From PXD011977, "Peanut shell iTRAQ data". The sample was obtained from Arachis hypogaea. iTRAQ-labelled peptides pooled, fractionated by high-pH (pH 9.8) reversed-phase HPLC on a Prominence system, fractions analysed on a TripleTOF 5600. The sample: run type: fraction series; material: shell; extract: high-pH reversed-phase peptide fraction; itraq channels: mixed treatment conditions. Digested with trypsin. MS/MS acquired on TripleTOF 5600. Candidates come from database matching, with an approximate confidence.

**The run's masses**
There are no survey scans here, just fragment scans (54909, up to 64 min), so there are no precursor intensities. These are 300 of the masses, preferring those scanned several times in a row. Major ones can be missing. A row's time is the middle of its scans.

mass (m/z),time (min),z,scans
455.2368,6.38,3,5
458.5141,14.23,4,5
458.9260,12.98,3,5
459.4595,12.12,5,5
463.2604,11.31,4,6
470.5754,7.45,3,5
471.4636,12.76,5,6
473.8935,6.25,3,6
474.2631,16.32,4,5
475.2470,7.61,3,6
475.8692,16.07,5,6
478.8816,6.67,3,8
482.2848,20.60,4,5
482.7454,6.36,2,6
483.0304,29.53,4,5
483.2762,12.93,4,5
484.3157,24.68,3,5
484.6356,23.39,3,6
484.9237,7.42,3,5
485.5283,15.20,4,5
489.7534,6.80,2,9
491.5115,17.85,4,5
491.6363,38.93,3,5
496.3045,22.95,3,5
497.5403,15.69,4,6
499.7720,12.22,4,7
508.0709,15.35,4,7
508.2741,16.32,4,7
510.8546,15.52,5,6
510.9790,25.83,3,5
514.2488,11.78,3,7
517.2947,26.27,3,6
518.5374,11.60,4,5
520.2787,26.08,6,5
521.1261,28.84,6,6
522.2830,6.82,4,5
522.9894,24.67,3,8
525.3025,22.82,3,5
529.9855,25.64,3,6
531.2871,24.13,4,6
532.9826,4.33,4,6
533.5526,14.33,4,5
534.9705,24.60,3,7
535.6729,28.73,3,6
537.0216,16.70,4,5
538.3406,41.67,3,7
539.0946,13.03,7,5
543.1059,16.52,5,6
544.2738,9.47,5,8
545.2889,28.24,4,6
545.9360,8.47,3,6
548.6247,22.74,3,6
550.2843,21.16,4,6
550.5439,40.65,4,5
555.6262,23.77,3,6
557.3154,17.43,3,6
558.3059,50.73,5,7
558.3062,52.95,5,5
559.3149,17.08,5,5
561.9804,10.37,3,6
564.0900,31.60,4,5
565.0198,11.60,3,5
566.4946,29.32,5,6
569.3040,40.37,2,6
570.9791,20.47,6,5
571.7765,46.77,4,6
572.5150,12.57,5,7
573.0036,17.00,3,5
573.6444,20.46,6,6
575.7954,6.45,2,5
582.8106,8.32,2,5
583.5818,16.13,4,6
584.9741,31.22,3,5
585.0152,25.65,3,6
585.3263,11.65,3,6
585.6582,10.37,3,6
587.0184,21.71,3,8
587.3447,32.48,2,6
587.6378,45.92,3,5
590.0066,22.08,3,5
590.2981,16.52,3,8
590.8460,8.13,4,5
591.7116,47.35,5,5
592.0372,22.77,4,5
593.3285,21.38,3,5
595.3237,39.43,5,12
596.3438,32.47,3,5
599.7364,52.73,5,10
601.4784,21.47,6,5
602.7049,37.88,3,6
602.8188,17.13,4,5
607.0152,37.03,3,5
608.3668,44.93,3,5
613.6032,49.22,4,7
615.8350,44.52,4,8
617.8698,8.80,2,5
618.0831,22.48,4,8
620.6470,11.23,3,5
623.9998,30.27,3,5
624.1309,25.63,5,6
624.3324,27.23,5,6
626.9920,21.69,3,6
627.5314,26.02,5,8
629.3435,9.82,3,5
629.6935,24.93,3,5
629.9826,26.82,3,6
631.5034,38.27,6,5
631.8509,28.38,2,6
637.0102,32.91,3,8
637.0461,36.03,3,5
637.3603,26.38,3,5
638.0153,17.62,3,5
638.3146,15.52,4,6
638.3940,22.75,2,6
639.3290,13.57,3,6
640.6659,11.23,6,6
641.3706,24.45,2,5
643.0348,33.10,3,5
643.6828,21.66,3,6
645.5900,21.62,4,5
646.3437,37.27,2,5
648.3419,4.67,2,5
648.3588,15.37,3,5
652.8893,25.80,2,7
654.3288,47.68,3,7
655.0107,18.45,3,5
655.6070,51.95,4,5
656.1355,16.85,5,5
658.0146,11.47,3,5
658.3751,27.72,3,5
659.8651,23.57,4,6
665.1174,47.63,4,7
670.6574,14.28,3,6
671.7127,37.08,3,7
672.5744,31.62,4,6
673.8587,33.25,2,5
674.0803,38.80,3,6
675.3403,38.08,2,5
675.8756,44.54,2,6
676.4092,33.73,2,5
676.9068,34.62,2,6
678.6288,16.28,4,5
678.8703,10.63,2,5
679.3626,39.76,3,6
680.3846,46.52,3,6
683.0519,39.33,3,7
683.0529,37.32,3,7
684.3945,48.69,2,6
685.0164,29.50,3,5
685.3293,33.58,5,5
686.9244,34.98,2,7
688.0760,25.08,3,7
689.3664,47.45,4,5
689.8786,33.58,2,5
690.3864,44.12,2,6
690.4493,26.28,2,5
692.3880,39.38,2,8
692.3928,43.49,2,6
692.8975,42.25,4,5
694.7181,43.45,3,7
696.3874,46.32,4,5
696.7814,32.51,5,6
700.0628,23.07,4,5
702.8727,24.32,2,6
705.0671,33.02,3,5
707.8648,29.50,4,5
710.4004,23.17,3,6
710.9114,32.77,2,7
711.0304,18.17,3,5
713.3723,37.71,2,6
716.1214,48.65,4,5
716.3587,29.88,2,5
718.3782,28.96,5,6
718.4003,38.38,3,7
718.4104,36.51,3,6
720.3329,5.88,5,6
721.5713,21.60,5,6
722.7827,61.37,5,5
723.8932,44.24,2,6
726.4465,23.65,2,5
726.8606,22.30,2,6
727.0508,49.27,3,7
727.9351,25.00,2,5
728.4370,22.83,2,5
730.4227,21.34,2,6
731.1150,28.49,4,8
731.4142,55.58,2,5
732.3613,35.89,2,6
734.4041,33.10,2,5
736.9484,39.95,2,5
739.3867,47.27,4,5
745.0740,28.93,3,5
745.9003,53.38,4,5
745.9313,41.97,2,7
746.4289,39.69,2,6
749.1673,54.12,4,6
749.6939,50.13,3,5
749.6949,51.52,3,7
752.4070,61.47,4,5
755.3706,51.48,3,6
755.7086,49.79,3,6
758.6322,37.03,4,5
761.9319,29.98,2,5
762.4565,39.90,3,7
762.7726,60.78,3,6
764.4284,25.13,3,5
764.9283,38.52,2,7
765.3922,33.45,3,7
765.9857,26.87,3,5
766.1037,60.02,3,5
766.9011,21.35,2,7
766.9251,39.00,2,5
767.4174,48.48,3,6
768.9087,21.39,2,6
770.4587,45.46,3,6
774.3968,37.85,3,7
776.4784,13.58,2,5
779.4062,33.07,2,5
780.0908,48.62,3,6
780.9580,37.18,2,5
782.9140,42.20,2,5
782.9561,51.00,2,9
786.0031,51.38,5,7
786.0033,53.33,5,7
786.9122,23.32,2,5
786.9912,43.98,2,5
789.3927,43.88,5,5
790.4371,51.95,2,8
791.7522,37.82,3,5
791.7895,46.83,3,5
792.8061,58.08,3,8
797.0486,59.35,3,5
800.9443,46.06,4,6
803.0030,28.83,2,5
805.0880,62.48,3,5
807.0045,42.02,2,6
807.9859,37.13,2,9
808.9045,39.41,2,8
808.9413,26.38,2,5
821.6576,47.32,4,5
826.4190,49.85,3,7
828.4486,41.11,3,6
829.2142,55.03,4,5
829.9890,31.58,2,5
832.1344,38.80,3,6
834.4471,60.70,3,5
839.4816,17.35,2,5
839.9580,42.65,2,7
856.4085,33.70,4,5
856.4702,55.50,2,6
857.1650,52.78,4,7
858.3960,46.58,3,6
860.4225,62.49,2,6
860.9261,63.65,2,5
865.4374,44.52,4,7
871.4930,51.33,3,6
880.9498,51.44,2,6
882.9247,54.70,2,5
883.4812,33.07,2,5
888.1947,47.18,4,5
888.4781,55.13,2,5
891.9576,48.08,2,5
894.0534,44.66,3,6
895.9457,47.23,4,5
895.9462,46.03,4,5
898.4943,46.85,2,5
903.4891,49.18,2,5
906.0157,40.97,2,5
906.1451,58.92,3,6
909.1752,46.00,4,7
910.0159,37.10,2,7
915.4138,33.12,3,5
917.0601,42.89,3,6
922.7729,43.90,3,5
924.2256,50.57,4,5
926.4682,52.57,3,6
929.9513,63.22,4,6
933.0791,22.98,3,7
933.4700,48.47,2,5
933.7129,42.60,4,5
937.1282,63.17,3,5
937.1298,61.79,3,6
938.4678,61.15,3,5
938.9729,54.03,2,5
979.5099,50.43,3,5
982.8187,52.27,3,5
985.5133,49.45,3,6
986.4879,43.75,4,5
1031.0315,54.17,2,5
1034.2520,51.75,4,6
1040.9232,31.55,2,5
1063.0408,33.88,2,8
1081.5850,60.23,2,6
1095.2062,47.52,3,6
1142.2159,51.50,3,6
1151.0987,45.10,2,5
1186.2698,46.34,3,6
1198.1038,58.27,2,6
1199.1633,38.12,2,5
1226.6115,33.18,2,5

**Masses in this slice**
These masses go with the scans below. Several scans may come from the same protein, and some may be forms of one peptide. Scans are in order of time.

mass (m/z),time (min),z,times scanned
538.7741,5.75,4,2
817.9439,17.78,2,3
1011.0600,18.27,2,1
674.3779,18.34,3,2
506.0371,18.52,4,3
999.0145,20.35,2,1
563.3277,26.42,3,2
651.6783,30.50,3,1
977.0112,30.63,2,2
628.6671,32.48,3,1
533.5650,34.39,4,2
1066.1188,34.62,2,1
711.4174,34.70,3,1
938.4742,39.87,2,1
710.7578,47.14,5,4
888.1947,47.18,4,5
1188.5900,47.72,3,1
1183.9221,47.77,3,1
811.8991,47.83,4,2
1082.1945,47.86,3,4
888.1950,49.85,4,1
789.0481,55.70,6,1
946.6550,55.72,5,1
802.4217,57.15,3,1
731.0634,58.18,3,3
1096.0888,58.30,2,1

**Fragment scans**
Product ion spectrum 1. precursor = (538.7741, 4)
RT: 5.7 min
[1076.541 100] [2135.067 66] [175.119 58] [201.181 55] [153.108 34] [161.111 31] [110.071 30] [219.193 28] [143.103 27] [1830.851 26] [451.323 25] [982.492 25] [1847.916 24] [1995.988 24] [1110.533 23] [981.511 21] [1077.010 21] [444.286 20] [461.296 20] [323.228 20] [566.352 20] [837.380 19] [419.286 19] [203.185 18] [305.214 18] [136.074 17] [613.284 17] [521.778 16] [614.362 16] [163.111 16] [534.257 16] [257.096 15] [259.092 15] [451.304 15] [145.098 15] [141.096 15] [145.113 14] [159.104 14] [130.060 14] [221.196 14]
Sequence: [iTRAQ8plex]-REEFDEDRSRPQQR, 90%
Ion assignments: 175.119 y1+; 305.214 tag ion; 521.778 y8++; 613.284 b7++; 837.380 y13-H2O++; 1076.541 precursor++; 1110.533 b6+

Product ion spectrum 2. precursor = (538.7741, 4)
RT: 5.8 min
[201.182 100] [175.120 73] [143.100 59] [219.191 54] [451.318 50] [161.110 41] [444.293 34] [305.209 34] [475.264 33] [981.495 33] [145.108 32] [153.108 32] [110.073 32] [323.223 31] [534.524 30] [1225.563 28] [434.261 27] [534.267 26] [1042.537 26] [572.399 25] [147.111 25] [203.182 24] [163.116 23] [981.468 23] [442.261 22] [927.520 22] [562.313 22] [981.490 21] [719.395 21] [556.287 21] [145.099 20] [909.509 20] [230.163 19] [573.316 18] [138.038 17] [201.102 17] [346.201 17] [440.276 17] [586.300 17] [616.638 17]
Sequence: [iTRAQ8plex]-REEFDEDRSRPQQR, 90%
Ion assignments: 175.120 y1+; 534.267 precursor-H2O++++; 534.524 precursor-NH3++++; 586.300 y9++; 719.395 b3+; 909.509 y7-H2O+; 927.520 y7+; 981.495 b5+; 1042.537 y8+; 1225.563 b7+

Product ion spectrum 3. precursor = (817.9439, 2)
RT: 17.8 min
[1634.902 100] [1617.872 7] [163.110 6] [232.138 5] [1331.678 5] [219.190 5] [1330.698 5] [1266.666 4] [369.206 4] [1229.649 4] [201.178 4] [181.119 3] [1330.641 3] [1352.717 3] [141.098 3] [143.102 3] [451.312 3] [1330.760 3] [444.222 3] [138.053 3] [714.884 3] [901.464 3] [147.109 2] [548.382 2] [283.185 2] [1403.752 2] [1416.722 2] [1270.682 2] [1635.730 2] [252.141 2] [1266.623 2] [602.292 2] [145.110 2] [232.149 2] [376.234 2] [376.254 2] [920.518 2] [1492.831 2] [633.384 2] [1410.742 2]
Sequence: [iTRAQ8plex]-TGGLTVSLASPDGR, 90%
Ion assignments: 232.138 y2+; 444.222 y4+; 602.292 y6+; 633.384 b4+; 901.464 y9+; 920.518 b7+; 1229.649 y13+; 1403.752 b12+

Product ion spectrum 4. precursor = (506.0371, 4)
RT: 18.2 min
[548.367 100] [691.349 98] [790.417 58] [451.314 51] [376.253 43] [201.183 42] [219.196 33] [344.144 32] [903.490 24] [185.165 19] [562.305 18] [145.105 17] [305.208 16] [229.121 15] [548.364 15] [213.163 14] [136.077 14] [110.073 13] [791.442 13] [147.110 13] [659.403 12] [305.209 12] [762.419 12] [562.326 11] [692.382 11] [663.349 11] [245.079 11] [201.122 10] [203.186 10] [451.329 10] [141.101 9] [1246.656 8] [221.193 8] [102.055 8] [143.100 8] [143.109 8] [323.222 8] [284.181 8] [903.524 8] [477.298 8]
Sequence: [iTRAQ8plex]-AEGEVIVEDVQPK[iTRAQ8plex], 99%
Ion assignments: 102.055 immonium E; 305.209 tag ion; 344.144 internal VED; 376.253 b1+; 451.314 y1+; 477.298 a2+; 548.367 y2+; 562.305 b3+; 659.403 y3-NH3+; 691.349 b4+; 762.419 a5+; 790.417 b5+; 903.524 b6+; 1246.656 b9+

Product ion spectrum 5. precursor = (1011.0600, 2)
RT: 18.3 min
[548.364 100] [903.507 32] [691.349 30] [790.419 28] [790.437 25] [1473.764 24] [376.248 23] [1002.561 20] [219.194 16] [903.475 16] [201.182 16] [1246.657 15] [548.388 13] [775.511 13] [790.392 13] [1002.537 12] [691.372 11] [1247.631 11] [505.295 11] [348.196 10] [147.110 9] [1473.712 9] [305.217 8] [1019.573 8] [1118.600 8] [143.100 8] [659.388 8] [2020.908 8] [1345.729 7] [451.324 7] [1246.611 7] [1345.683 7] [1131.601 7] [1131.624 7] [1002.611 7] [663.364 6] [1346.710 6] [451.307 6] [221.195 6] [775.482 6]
The same neutral mass as scan 4, at another charge and at about the same time. Recurring here: that scan's b1+, b4+, b5+, b6+, b9+, y1+ and y2+.
Sequence: [iTRAQ8plex]-AEGEVIVEDVQPK[iTRAQ8plex], 99%
Ion assignments: 376.248 b1+; 451.324 y1+; 505.295 b2+; 548.364 y2+; 663.364 a4+; 691.349 b4+; 775.511 y4+; 790.419 b5+; 903.507 b6+; 1002.537 y6-NH3+; 1002.561 b7+; 1019.573 y6+; 1131.624 b8+; 1246.657 b9+; 1345.729 b10+; 1473.764 b11+

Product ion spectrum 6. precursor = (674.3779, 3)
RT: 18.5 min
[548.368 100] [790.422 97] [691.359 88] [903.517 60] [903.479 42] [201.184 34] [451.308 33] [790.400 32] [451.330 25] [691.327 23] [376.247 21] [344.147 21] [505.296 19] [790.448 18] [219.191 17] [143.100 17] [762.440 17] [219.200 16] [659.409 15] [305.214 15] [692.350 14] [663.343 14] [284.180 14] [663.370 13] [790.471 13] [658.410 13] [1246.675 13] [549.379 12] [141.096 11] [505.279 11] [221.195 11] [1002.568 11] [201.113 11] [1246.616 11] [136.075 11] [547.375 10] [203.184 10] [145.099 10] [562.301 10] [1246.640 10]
Same neutral mass as scan 5, in a different charge state and at about the same time. Recurring here: scan 5's b1+, b2+, b4+, b5+, b6+, b7+, b9+ and y2+.
Sequence: [iTRAQ8plex]-AEGEVIVEDVQPK[iTRAQ8plex], 99%
Ion assignments: 305.214 tag ion; 344.147 internal VED; 376.247 b1+; 505.296 b2+; 548.368 y2+; 659.409 y3-NH3+; 691.359 b4+; 790.422 b5+; 903.517 b6+; 1002.568 b7+; 1246.640 b9+

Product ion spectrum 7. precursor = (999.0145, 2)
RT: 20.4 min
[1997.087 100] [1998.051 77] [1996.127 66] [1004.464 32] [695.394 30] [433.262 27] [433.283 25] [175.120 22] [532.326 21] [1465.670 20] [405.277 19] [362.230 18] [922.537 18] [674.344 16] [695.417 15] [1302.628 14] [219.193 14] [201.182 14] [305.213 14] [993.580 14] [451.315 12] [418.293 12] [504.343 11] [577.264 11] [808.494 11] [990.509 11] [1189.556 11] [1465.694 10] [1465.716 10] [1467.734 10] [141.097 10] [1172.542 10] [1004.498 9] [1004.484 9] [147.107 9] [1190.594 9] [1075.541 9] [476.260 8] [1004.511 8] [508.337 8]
Sequence: [iTRAQ8plex]-GAVYLNAPTGATVGMDR, 90%
Ion assignments: 175.120 y1+; 305.213 tag ion; 362.230 b1+; 405.277 a2+; 504.343 a3+; 695.394 b4+; 808.494 b5+; 922.537 b6+; 990.509 precursor-NH3++; 993.580 b7+; 1004.484 y10+; 1075.541 y11+; 1172.542 y12-NH3+; 1189.556 y12+; 1302.628 y13+; 1465.716 y14+

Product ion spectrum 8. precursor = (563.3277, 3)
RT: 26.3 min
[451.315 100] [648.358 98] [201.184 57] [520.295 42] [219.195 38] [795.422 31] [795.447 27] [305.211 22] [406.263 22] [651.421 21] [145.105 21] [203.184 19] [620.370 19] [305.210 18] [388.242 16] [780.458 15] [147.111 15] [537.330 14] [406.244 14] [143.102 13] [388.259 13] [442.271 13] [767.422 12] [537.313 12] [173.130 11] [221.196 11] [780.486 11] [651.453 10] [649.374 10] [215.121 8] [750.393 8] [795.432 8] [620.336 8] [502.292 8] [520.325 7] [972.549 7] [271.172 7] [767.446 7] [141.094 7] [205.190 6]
Sequence: [iTRAQ8plex]-TNQFLESLK[iTRAQ8plex], 99%
Ion assignments: 305.211 tag ion; 406.263 b1+; 451.315 y1+; 502.292 b2-H2O+; 520.295 b2+; 620.370 a3+; 648.358 b3+; 780.486 y4+; 795.432 b4+

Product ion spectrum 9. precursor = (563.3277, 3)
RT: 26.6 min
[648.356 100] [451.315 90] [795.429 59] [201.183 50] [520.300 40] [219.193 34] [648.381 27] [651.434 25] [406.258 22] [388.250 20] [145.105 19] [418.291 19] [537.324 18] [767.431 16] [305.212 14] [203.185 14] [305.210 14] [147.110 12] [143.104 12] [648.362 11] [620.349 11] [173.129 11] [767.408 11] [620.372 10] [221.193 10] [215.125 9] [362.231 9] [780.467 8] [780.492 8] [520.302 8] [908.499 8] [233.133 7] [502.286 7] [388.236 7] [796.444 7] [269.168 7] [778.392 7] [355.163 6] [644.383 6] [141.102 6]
The same precursor as scan 8 and at about the same time. Shared peaks include that scan's b1+, b2+, b3+, b4+ and y1+.
Sequence: [iTRAQ8plex]-TNQFLESLK[iTRAQ8plex], 99%
Ion assignments: 305.212 tag ion; 406.258 b1+; 451.315 y1+; 502.286 b2-H2O+; 520.302 b2+; 620.372 a3+; 648.362 b3+; 651.434 y3+; 767.431 a4+; 778.392 b4-NH3+; 780.467 y4+; 795.429 b4+; 908.499 b5+

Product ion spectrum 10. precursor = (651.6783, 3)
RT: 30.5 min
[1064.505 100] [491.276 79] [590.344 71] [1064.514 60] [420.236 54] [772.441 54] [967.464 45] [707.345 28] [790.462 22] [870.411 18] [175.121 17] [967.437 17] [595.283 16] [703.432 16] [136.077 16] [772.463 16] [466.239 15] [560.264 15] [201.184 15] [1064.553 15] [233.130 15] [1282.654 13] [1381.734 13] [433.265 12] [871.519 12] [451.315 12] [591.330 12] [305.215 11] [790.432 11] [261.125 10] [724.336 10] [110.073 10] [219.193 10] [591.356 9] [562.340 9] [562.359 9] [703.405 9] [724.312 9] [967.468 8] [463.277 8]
Sequence: [iTRAQ8plex]-DAVISVPPYFGQAER, 99%
Ion assignments: 136.077 immonium Y; 175.121 y1+; 233.130 internal PY-CO; 261.125 internal PY; 305.215 tag ion; 420.236 b1+; 463.277 a2+; 491.276 b2+; 590.344 b3+; 703.432 b4+; 707.345 y6+; 772.441 b5-H2O+; 790.462 b5+; 870.411 y7+; 871.519 b6-H2O+; 967.464 y8+; 1064.514 y9+

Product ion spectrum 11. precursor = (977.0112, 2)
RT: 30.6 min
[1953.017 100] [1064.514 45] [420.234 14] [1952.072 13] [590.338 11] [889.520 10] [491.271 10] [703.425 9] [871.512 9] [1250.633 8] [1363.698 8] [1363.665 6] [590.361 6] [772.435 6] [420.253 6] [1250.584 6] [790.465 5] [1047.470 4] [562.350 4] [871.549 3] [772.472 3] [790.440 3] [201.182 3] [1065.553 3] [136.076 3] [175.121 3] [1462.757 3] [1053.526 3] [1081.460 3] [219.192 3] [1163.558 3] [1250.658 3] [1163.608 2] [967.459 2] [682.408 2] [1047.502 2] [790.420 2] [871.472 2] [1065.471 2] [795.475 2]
The same neutral mass as scan 10, at another charge and at about the same time. The peaks in common include that scan's b1+, b2+, b3+, b4+, b5+, y1+, y8+ and y9+.
Sequence: [iTRAQ8plex]-DAVISVPPYFGQAER, 99%
Ion assignments: 136.076 immonium Y; 175.121 y1+; 420.234 b1+; 491.271 b2+; 562.350 a3+; 590.338 b3+; 703.425 b4+; 772.435 b5-H2O+; 790.465 b5+; 871.512 b6-H2O+; 889.520 b6+; 967.459 y8+; 1047.502 y9-NH3+; 1064.514 y9+; 1163.558 y10+; 1250.633 y11+; 1363.698 y12+; 1462.757 y13+; 1953.017 precursor+

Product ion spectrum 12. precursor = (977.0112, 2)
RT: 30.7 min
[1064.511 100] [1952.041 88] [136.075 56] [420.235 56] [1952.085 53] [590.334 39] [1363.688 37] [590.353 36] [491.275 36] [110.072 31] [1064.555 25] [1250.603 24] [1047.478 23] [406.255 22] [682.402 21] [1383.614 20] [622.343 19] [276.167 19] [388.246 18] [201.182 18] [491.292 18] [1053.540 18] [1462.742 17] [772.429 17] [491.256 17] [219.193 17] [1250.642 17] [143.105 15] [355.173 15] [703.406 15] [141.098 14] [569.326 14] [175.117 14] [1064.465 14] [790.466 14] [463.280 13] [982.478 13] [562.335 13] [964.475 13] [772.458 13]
Same precursor as scan 11 and at about the same time. Shared peaks include that scan's b1+, b2+, b5+, y1+, y9+, y12+ and y13+.
Sequence: [iTRAQ8plex]-DAVISVPPYFGQAER, 99%
Ion assignments: 136.075 immonium Y; 175.117 y1+; 420.235 b1+; 463.280 a2+; 491.275 b2+; 562.335 a3+; 590.353 b3+; 772.458 b5-H2O+; 790.466 b5+; 1047.478 y9-NH3+; 1064.511 y9+; 1250.603 y11+; 1363.688 y12+; 1462.742 y13+

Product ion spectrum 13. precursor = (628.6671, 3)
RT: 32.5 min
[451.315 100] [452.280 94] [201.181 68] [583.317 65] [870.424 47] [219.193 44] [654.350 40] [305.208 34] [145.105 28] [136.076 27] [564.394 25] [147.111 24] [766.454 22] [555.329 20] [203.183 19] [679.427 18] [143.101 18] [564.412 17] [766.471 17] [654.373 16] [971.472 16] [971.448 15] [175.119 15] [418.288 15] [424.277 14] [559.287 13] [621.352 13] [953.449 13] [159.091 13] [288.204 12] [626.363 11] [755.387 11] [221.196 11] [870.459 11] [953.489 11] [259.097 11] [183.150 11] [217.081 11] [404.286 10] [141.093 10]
Sequence: [iTRAQ8plex]-FMATDTFSDLK[iTRAQ8plex], 99%
Ion assignments: 217.081 internal TD; 305.208 tag ion; 424.277 a1+; 451.315 y1+; 452.280 b1+; 564.394 y2+; 583.317 b2+; 626.363 a3+; 654.350 b3+; 679.427 y3+; 766.454 y4+; 870.424 b5+; 971.472 b6+

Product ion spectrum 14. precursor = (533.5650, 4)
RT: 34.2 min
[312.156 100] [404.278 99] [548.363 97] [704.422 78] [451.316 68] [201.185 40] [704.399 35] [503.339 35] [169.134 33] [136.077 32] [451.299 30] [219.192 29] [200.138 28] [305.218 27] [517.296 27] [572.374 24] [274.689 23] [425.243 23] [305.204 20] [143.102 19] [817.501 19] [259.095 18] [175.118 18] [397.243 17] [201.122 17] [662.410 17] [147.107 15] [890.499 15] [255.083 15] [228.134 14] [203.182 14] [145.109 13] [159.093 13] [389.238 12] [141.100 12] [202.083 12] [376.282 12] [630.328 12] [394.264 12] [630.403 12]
Sequence: [iTRAQ8plex]-VVSNIPVDILDNPK[iTRAQ8plex], 90%
Ion assignments: 274.689 y2++; 312.156 internal PVD; 376.282 a1+; 404.278 b1+; 451.316 y1+; 548.363 y2+; 572.374 b3-H2O+; 662.410 y3+; 704.422 b4+; 817.501 b5+

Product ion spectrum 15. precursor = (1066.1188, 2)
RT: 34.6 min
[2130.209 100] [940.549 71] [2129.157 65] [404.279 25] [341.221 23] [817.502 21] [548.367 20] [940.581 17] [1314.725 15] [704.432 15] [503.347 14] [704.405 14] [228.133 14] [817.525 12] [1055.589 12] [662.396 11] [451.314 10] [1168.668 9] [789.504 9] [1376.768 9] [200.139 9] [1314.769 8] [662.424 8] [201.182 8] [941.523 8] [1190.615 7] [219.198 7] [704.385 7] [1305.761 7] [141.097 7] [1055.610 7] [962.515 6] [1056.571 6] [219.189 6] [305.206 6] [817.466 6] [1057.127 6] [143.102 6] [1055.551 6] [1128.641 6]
Same neutral mass as scan 14, at another charge and at about the same time. The peaks in common include that scan's b1+, b4+, b5+, y1+, y2+ and y3+.
Sequence: [iTRAQ8plex]-VVSNIPVDILDNPK[iTRAQ8plex], 99%
Ion assignments: 404.279 b1+; 451.314 y1+; 503.347 b2+; 548.367 y2+; 662.424 y3+; 704.432 b4+; 789.504 a5+; 817.502 b5+; 1057.127 precursor-H2O++; 1128.641 b8+; 1314.769 y9+

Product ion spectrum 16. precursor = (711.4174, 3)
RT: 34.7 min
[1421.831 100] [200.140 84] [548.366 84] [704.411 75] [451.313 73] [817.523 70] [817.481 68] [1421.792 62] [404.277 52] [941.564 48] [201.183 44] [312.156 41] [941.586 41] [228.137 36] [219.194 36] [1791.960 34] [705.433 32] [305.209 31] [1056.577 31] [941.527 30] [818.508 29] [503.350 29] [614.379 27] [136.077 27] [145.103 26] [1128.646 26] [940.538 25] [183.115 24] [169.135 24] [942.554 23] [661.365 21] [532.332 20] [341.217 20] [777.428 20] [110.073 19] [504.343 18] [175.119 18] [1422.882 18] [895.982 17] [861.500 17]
Sequence: [iTRAQ8plex]-VVSNIPVDILDNPK[iTRAQ8plex] via the M+1 peak, 99%
Ion assignments: 305.209 tag ion; 404.277 b1+; 451.313 y1+; 503.350 b2+; 548.366 y2+; 704.411 b4+; 777.428 y4+; 817.523 b5+; 1128.646 b8+

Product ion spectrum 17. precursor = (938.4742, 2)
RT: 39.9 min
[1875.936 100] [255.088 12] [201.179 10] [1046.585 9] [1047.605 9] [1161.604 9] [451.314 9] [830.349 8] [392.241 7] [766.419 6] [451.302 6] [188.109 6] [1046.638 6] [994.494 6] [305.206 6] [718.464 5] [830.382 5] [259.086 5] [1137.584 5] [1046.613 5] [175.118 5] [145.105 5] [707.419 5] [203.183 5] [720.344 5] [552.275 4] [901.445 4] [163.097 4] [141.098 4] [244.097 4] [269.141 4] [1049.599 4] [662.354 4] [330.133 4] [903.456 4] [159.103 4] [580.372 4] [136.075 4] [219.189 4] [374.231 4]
Sequence: [iTRAQ8plex]-SC[Carbamidomethyl]YN[Deamidated]AQEIAVFLR, 80%
Ion assignments: 136.075 immonium Y; 175.118 y1+; 392.241 b1+; 552.275 b2+; 718.464 y6+; 830.349 b4+; 1046.613 y9+; 1161.604 y10+; 1875.936 precursor+

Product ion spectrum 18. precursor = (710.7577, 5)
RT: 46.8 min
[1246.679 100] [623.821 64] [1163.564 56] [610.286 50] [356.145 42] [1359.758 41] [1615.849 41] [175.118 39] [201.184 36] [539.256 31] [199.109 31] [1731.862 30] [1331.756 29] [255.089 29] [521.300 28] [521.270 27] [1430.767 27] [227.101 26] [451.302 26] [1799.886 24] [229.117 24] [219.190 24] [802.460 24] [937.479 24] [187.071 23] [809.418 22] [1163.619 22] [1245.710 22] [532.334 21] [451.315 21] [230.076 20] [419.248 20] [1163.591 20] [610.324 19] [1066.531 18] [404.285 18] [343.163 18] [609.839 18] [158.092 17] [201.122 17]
Sequence: [iTRAQ8plex]-TDSRPSIANLAGEN[Deamidated]SIIDNLPEEVVANSYR, 25%; alternatively [iTRAQ8plex]-TDSRPSIANLAGENSIIDNLPEEVVANSYR via the M+1 peak, 20%; alternatively [iTRAQ8plex]-TDSRPSIANLAGENSIIDN[Deamidated]LPEEVVANSYR, 20%; alternatively [iTRAQ8plex]-TDSRPSIAN[Deamidated]LAGENSIIDNLPEEVVANSYR, 5%
Ion assignments (best match): 158.092 y1-NH3+; 175.118 y1+; 356.145 internal PEE; 539.256 y4+; 610.286 y5+; 937.479 y8+; 1066.531 y9+; 1163.564 y10+; 1246.679 b9+; 1331.756 a10+; 1359.758 b10+; 1430.767 b11+; 1731.862 b14+

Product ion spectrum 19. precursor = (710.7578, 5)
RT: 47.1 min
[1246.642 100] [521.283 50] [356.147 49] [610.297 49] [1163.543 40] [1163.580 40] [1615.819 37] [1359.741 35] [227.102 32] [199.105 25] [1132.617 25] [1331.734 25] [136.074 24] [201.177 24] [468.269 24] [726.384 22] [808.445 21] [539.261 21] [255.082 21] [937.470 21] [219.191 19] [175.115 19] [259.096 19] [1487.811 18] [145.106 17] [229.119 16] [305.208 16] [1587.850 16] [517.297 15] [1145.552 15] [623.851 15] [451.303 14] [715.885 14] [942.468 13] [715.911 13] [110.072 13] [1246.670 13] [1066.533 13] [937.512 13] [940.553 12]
Sequence: [iTRAQ8plex]-TDSRPSIANLAGENSIIDNLPEEVVANSYR via the M+1 peak, 30%; alternatively [iTRAQ8plex]-TDSRPSIANLAGEN[Deamidated]SIIDNLPEEVVANSYR, 30%; alternatively [iTRAQ8plex]-TDSRPSIANLAGENSIIDN[Deamidated]LPEEVVANSYR, 25%
Ion assignments (best match): 136.074 immonium Y; 356.147 internal PEE; 521.283 b2+; 539.261 y4+; 610.297 y5+; 715.911 b11++; 808.445 y7+; 937.470 y8+; 1066.533 y9+; 1132.617 b8+; 1145.552 y10-H2O+; 1163.580 y10+; 1246.670 b9+; 1359.741 b10+; 1487.811 b12+

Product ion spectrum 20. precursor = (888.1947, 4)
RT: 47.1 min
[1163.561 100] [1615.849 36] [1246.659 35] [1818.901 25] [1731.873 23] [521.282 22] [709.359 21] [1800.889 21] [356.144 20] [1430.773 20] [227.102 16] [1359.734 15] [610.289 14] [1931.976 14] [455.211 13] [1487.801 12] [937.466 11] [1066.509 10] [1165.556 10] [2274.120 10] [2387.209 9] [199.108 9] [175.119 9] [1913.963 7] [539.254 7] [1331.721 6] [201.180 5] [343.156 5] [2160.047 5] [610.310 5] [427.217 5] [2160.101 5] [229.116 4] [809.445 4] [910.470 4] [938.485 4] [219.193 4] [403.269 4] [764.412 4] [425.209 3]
Sequence: [iTRAQ8plex]-TDSRPSIANLAGEN[Deamidated]SIIDNLPEEVVANSYR, 80%
Ion assignments: 175.119 y1+; 199.108 internal PE-CO; 227.102 internal PE; 229.116 internal ID; 343.156 internal IDN; 356.144 internal PEE; 425.209 y3+; 455.211 internal PEEV; 521.282 b2+; 539.254 y4+; 610.289 y5+; 709.359 y6+; 764.412 b4+; 937.466 y8+; 1066.509 y9+; 1163.561 y10+; 1246.659 b9+; 1359.734 b10+; 1430.773 b11+; 1487.801 b12+; 1731.873 b14+; 1800.889 b15-H2O+; 1818.901 b15+; 1913.963 b16-H2O+; 1931.976 b16+; 2160.101 b18+; 2274.120 b19+; 2387.209 b20+

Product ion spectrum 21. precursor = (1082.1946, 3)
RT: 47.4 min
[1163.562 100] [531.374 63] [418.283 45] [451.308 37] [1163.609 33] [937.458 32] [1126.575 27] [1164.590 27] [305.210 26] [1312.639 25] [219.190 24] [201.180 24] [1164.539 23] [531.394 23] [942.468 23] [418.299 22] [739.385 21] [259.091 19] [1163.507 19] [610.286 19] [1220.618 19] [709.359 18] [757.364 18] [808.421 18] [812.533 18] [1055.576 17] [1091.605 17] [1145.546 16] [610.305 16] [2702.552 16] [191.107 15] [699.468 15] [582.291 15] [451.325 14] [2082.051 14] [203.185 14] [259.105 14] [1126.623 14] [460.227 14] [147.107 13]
Sequence: TDSRPSIANLAGENSIIDNLPEEVVANSYR, 90%
Ion assignments: 460.227 y8-H2O++; 582.291 y10++; 610.286 y5+; 709.359 y6+; 739.385 b7-H2O+; 757.364 b15++; 808.421 y7+; 937.458 y8+; 942.468 b9+; 1126.575 b11+; 1145.546 y10-H2O+; 1163.562 y10+; 1312.639 b13+; 2082.051 b20+

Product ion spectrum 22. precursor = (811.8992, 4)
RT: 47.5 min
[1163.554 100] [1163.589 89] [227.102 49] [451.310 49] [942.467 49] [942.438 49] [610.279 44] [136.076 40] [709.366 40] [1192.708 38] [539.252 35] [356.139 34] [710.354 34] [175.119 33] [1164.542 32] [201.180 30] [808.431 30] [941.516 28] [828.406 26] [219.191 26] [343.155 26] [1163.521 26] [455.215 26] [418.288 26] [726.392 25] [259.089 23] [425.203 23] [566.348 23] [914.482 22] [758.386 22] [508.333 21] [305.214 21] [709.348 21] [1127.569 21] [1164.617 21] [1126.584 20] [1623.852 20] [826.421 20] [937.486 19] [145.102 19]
Same neutral mass as scan 21, at another charge and at about the same time. The peaks in common include scan 21's b9+, b11+, y6+, y7+ and y10+.
Sequence: TDSRPSIANLAGENSIIDNLPEEVVANSYR, 90%
Ion assignments: 136.076 immonium Y; 175.119 y1+; 455.215 internal PEEV; 539.252 y4+; 709.366 y6+; 808.431 y7+; 828.406 b8+; 937.486 y8+; 942.467 b9+; 1126.584 b11+; 1163.554 y10+

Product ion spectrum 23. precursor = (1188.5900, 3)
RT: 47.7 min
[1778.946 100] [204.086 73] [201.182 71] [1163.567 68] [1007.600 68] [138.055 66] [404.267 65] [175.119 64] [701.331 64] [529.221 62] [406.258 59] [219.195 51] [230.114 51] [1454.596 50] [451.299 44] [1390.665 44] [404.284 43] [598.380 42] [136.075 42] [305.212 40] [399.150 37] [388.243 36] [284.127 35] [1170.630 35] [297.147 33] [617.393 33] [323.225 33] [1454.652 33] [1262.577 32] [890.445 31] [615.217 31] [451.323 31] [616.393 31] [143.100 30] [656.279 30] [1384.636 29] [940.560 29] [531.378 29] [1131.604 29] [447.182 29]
Sequence: [iTRAQ8plex]-TDSRPSIANQAGENSIIDNLPEEVVANSYR, 60%
Ion assignments: 136.075 immonium Y; 175.119 y1+; 305.212 tag ion; 406.258 b1+; 1163.567 y10+

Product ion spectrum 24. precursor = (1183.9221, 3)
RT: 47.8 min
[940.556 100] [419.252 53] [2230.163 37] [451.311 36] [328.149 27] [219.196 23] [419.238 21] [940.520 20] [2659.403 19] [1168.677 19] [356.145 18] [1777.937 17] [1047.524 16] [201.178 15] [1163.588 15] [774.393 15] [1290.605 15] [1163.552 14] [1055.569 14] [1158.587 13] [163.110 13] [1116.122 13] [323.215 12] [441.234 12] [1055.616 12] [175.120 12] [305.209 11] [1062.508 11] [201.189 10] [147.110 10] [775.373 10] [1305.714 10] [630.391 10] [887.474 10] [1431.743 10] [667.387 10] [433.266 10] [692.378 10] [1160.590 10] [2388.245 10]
Sequence: [iTRAQ8plex]-TDSRPSIANLAGEN[Deamidated]SIIDNLPEEVVANSYR, 15%; alternatively [iTRAQ8plex]-TDSRPSIANLAGENSIIDN[Deamidated]LPEEVVANSYR, 15%; alternatively [iTRAQ8plex]-TDSRPSIAN[Deamidated]LAGENSIIDNLPEEVVANSYR, 15%; alternatively [iTRAQ8plex]-TDSRPSIANLAGENSIIDNLPEEVVANSYR via the M+1 peak, 10%
Ion assignments (best match): 175.120 y1+; 1163.552 y10+

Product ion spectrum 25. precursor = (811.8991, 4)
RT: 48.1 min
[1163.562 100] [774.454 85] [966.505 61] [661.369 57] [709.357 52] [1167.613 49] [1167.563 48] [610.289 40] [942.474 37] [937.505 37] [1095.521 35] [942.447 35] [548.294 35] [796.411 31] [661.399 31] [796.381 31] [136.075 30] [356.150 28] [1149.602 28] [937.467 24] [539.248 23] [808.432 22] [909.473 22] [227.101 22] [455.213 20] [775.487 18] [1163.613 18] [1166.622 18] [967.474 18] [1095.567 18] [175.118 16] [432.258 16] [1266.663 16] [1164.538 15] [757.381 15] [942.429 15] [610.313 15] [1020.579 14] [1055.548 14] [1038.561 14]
The same precursor as scan 22. Shared peaks include scan 22's b9+, y1+, y4+, y6+, y7+, y8+ and y10+.
Sequence: TDSRPSIANLAGENSIIDNLPEEVVANSYR, 90%
Ion assignments: 136.075 immonium Y; 175.118 y1+; 455.213 internal PEEV; 539.248 y4+; 610.289 y5+; 709.357 y6+; 757.381 b7+; 808.432 y7+; 937.467 y8+; 942.474 b9+; 1055.548 b10+; 1095.521 y20++; 1163.562 y10+

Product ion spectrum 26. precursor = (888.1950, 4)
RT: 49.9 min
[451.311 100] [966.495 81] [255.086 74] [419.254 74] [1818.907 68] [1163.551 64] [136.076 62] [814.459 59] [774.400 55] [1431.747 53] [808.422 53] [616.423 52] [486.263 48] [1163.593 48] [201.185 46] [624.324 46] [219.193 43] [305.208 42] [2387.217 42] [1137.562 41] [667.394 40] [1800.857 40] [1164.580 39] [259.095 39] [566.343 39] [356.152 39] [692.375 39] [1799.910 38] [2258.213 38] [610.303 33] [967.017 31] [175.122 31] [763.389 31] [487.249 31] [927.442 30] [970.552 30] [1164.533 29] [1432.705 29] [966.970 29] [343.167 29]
Relative to scan 22, the neutral mass is about 305.18 Da heavier. Shared peaks include that scan's y1+, y7+ and y10+. Moved by the same mass: that scan's b11+ to 1431.747.
Sequence: [iTRAQ8plex]-TDSRPSIAN[Deamidated]LAGENSIIDNLPEEVVANSYR, 80%
Ion assignments: 136.076 immonium Y; 175.122 y1+; 305.208 tag ion; 610.303 y5+; 624.324 b9++; 808.422 y7+; 966.495 b16++; 966.970 y17++; 1137.562 b19++; 1163.551 y10+; 1431.747 b11+; 1800.857 b15-H2O+; 1818.907 b15+; 2387.217 b20+

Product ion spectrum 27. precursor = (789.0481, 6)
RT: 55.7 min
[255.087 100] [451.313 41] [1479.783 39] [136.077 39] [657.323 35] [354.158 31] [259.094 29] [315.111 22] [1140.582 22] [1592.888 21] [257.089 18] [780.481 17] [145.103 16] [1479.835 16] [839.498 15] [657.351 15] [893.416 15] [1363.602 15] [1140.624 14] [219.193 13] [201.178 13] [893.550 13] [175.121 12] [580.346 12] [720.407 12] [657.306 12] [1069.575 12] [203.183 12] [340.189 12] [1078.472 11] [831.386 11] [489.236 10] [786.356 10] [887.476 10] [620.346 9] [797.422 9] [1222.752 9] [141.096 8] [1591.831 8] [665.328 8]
Sequence: [iTRAQ8plex]-RPFYSNAPLEIYVQQGSGYFGLIFPGC[Carbamidomethyl]PSTYEEPAQEGR, 60%
Ion assignments: 136.077 immonium Y; 175.121 y1+; 315.111 internal PGC[Carbamidomethyl]; 489.236 y4+; 657.323 y6+; 1069.575 b6+; 1078.472 y9+; 1140.624 b7+; 1363.602 y12+; 1479.783 b10+; 1592.888 b11+

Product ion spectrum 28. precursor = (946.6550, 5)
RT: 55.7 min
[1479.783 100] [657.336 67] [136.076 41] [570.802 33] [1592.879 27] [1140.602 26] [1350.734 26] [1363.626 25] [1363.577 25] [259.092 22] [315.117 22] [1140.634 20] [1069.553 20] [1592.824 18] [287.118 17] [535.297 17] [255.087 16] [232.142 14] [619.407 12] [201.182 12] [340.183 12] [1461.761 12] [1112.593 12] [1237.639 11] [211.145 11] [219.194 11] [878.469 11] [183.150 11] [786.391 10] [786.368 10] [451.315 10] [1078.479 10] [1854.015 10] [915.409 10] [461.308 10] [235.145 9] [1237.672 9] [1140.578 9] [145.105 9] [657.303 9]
Sequence: [iTRAQ8plex]-RPFYSNAPLEIYVQQGSGYFGLIFPGC[Carbamidomethyl]PSTYEEPAQEGR, 90%
Ion assignments: 136.076 immonium Y; 183.150 internal PL-CO; 211.145 internal PL; 232.142 y2+; 259.092 internal EE; 340.183 internal PLE; 461.308 b1+; 535.297 b6++; 570.802 b7++; 657.336 y6+; 786.368 y7+; 878.469 b12++; 915.409 y8+; 1069.553 b6+; 1078.479 y9+; 1140.602 b7+; 1237.672 b8+; 1350.734 b9+; 1363.626 y12+; 1461.761 b10-H2O+; 1479.783 b10+; 1592.879 b11+

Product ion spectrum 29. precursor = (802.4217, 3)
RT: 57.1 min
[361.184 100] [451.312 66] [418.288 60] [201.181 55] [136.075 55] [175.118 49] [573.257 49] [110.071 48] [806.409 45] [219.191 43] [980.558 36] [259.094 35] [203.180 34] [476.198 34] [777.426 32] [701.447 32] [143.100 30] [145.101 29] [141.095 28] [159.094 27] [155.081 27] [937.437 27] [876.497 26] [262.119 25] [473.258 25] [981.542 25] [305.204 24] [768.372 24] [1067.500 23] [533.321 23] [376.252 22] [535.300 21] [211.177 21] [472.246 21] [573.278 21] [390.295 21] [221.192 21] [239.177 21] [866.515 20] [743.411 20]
Sequence: [iTRAQ8plex]-LLTSFNIFVEHLNPN[Deamidated]GER, 85%
Ion assignments: 110.071 immonium H; 175.118 y1+; 361.184 y3+; 390.295 a1+; 418.288 b1+; 476.198 y4+; 573.257 y5+; 701.447 b4-H2O+; 866.515 b5+; 937.437 y8+; 980.558 b6+

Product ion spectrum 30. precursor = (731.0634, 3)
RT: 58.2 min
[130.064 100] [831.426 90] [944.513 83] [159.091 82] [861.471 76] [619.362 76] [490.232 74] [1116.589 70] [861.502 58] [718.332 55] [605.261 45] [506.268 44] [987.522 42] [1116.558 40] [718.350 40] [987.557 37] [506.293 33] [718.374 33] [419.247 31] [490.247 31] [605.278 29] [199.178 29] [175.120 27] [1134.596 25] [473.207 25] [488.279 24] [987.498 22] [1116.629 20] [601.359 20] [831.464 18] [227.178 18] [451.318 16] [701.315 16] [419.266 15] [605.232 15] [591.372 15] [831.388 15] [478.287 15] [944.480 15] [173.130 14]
Sequence: [iTRAQ8plex]-NSILEWSILLIDNSNR, 99%
Ion assignments: 159.091 immonium W; 175.120 y1+; 473.207 y4-NH3+; 478.287 a2+; 488.279 b2-H2O+; 490.232 y4+; 506.293 b2+; 591.372 a3+; 601.359 b3-H2O+; 605.261 y5+; 619.362 b3+; 701.315 y6-NH3+; 718.350 y6+; 831.426 y7+; 861.502 b5+; 944.513 y8+; 1116.589 b7-H2O+; 1134.596 b7+

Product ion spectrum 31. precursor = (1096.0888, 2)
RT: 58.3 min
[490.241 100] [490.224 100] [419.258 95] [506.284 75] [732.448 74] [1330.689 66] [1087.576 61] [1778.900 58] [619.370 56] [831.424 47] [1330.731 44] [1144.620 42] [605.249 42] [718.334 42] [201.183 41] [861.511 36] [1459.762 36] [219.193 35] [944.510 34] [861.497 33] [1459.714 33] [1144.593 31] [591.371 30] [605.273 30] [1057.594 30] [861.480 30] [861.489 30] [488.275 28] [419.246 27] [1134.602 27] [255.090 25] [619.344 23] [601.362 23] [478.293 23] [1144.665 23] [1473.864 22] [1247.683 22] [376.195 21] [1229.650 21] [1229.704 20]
Same neutral mass as scan 30, at another charge and at about the same time. Shared peaks include scan 30's b3+, b5+, b7+, y4+, y5+, y6+, y7+ and y8+.
Sequence: [iTRAQ8plex]-NSILEWSILLIDNSNR, 99%
Ion assignments: 376.195 y3+; 419.258 b1+; 478.293 a2+; 488.275 b2-H2O+; 490.241 y4+; 506.284 b2+; 591.371 a3+; 601.362 b3-H2O+; 605.273 y5+; 619.370 b3+; 718.334 y6+; 732.448 b4+; 831.424 y7+; 861.497 b5+; 944.510 y8+; 1057.594 y9+; 1087.576 precursor-NH3++; 1134.602 b7+; 1144.620 y10+; 1229.704 b8-H2O+; 1247.683 b8+; 1330.731 y11+; 1459.762 y12+; 1473.864 b10+

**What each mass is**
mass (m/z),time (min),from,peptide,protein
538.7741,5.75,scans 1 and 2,[iTRAQ8plex]-REEFDEDRSRPQQR,Iso-Ara h3 (Q0GM57)
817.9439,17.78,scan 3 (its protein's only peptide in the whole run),[iTRAQ8plex]-TGGLTVSLASPDGR,AT-hook motif nuclear-localized protein (A0A444ZM48) (rests on one peptide)
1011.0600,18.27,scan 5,[iTRAQ8plex]-AEGEVIVEDVQPK[iTRAQ8plex],Coatomer subunit delta (A0A445BEC7)
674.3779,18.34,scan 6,[iTRAQ8plex]-AEGEVIVEDVQPK[iTRAQ8plex],Coatomer subunit delta (A0A445BEC7)
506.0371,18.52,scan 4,[iTRAQ8plex]-AEGEVIVEDVQPK[iTRAQ8plex],Coatomer subunit delta (A0A445BEC7)
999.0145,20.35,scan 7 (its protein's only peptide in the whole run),[iTRAQ8plex]-GAVYLNAPTGATVGMDR,CID domain-containing protein (A0A444XWR0) (rests on one peptide)
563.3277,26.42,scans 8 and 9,[iTRAQ8plex]-TNQFLESLK[iTRAQ8plex],Coatomer subunit delta (A0A445BEC7)
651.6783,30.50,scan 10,[iTRAQ8plex]-DAVISVPPYFGQAER,Heat shock 70 kDa protein 17 (A0A445DKT8)
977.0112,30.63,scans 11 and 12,[iTRAQ8plex]-DAVISVPPYFGQAER,Heat shock 70 kDa protein 17 (A0A445DKT8)
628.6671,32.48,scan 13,[iTRAQ8plex]-FMATDTFSDLK[iTRAQ8plex],Coatomer subunit delta (A0A445BEC7)
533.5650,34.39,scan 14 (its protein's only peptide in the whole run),[iTRAQ8plex]-VVSNIPVDILDNPK[iTRAQ8plex],SHSP domain-containing protein (A0A444ZEG4) (rests on one peptide)
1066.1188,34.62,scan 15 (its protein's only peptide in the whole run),[iTRAQ8plex]-VVSNIPVDILDNPK[iTRAQ8plex],SHSP domain-containing protein (A0A444ZEG4) (rests on one peptide)
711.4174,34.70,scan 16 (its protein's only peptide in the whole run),[iTRAQ8plex]-VVSNIPVDILDNPK[iTRAQ8plex] via the M+1 peak,SHSP domain-containing protein (A0A444ZEG4) (rests on one peptide)
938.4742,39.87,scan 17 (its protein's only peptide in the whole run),[iTRAQ8plex]-SC[Carbamidomethyl]YN[Deamidated]AQEIAVFLR (uncertain),"O-fucosyltransferase family protein (A0A444XBP1), if the peptide is right (rests on one peptide)"
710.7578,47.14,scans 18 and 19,[iTRAQ8plex]-TDSRPSIANLAGENSIIDNLPEEVVANSYR via the M+1 peak (modification uncertain),Iso-Ara h3 (Q0GM57)
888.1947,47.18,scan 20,[iTRAQ8plex]-TDSRPSIANLAGEN[Deamidated]SIIDNLPEEVVANSYR (uncertain),"Iso-Ara h3 (Q0GM57), if the peptide is right"
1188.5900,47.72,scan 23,[iTRAQ8plex]-TDSRPSIANQAGENSIIDNLPEEVVANSYR (uncertain),"a variant or close relative of Iso-Ara h3 (Q0GM57), if the peptide is right"
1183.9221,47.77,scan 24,[iTRAQ8plex]-TDSRPSIANLAGEN[Deamidated]SIIDNLPEEVVANSYR (only a guess),"Iso-Ara h3 (Q0GM57), if the peptide is right"
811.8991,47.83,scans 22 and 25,TDSRPSIANLAGENSIIDNLPEEVVANSYR,Iso-Ara h3 (Q0GM57)
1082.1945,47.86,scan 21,TDSRPSIANLAGENSIIDNLPEEVVANSYR,Iso-Ara h3 (Q0GM57)
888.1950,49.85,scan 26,[iTRAQ8plex]-TDSRPSIAN[Deamidated]LAGENSIIDNLPEEVVANSYR (uncertain),"Iso-Ara h3 (Q0GM57), if the peptide is right"
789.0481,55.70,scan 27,[iTRAQ8plex]-RPFYSNAPLEIYVQQGSGYFGLIFPGC[Carbamidomethyl]PSTYEEPAQEGR (uncertain),"Iso-Ara h3 (Q0GM57), if the peptide is right"
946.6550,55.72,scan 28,[iTRAQ8plex]-RPFYSNAPLEIYVQQGSGYFGLIFPGC[Carbamidomethyl]PSTYEEPAQEGR,Iso-Ara h3 (Q0GM57)
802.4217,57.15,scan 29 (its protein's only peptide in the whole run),[iTRAQ8plex]-LLTSFNIFVEHLNPN[Deamidated]GER,O-methyltransferase domain-containing protein (A0A445B5B1) (rests on one peptide)
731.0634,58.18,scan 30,[iTRAQ8plex]-NSILEWSILLIDNSNR,Coatomer subunit delta (A0A445BEC7)
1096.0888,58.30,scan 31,[iTRAQ8plex]-NSILEWSILLIDNSNR,Coatomer subunit delta (A0A445BEC7)

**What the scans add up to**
- Scans 1, 2, 19, 21, 22, 25 and 28: 3 peptides of Iso-Ara h3 (Q0GM57). These scans cover residues 82-120, 301-314 and 452-481 of its 512 residues. Scans 18, 20, 23, 24, 26 and 27 may belong here too.
- Scans 4, 5, 6, 8, 9, 13, 30 and 31: 4 peptides of Coatomer subunit delta (Ahy_A09g041969, A0A445BEC7). These scans cover residues 252-273, 452-467 and 490-500 of its 529 residues.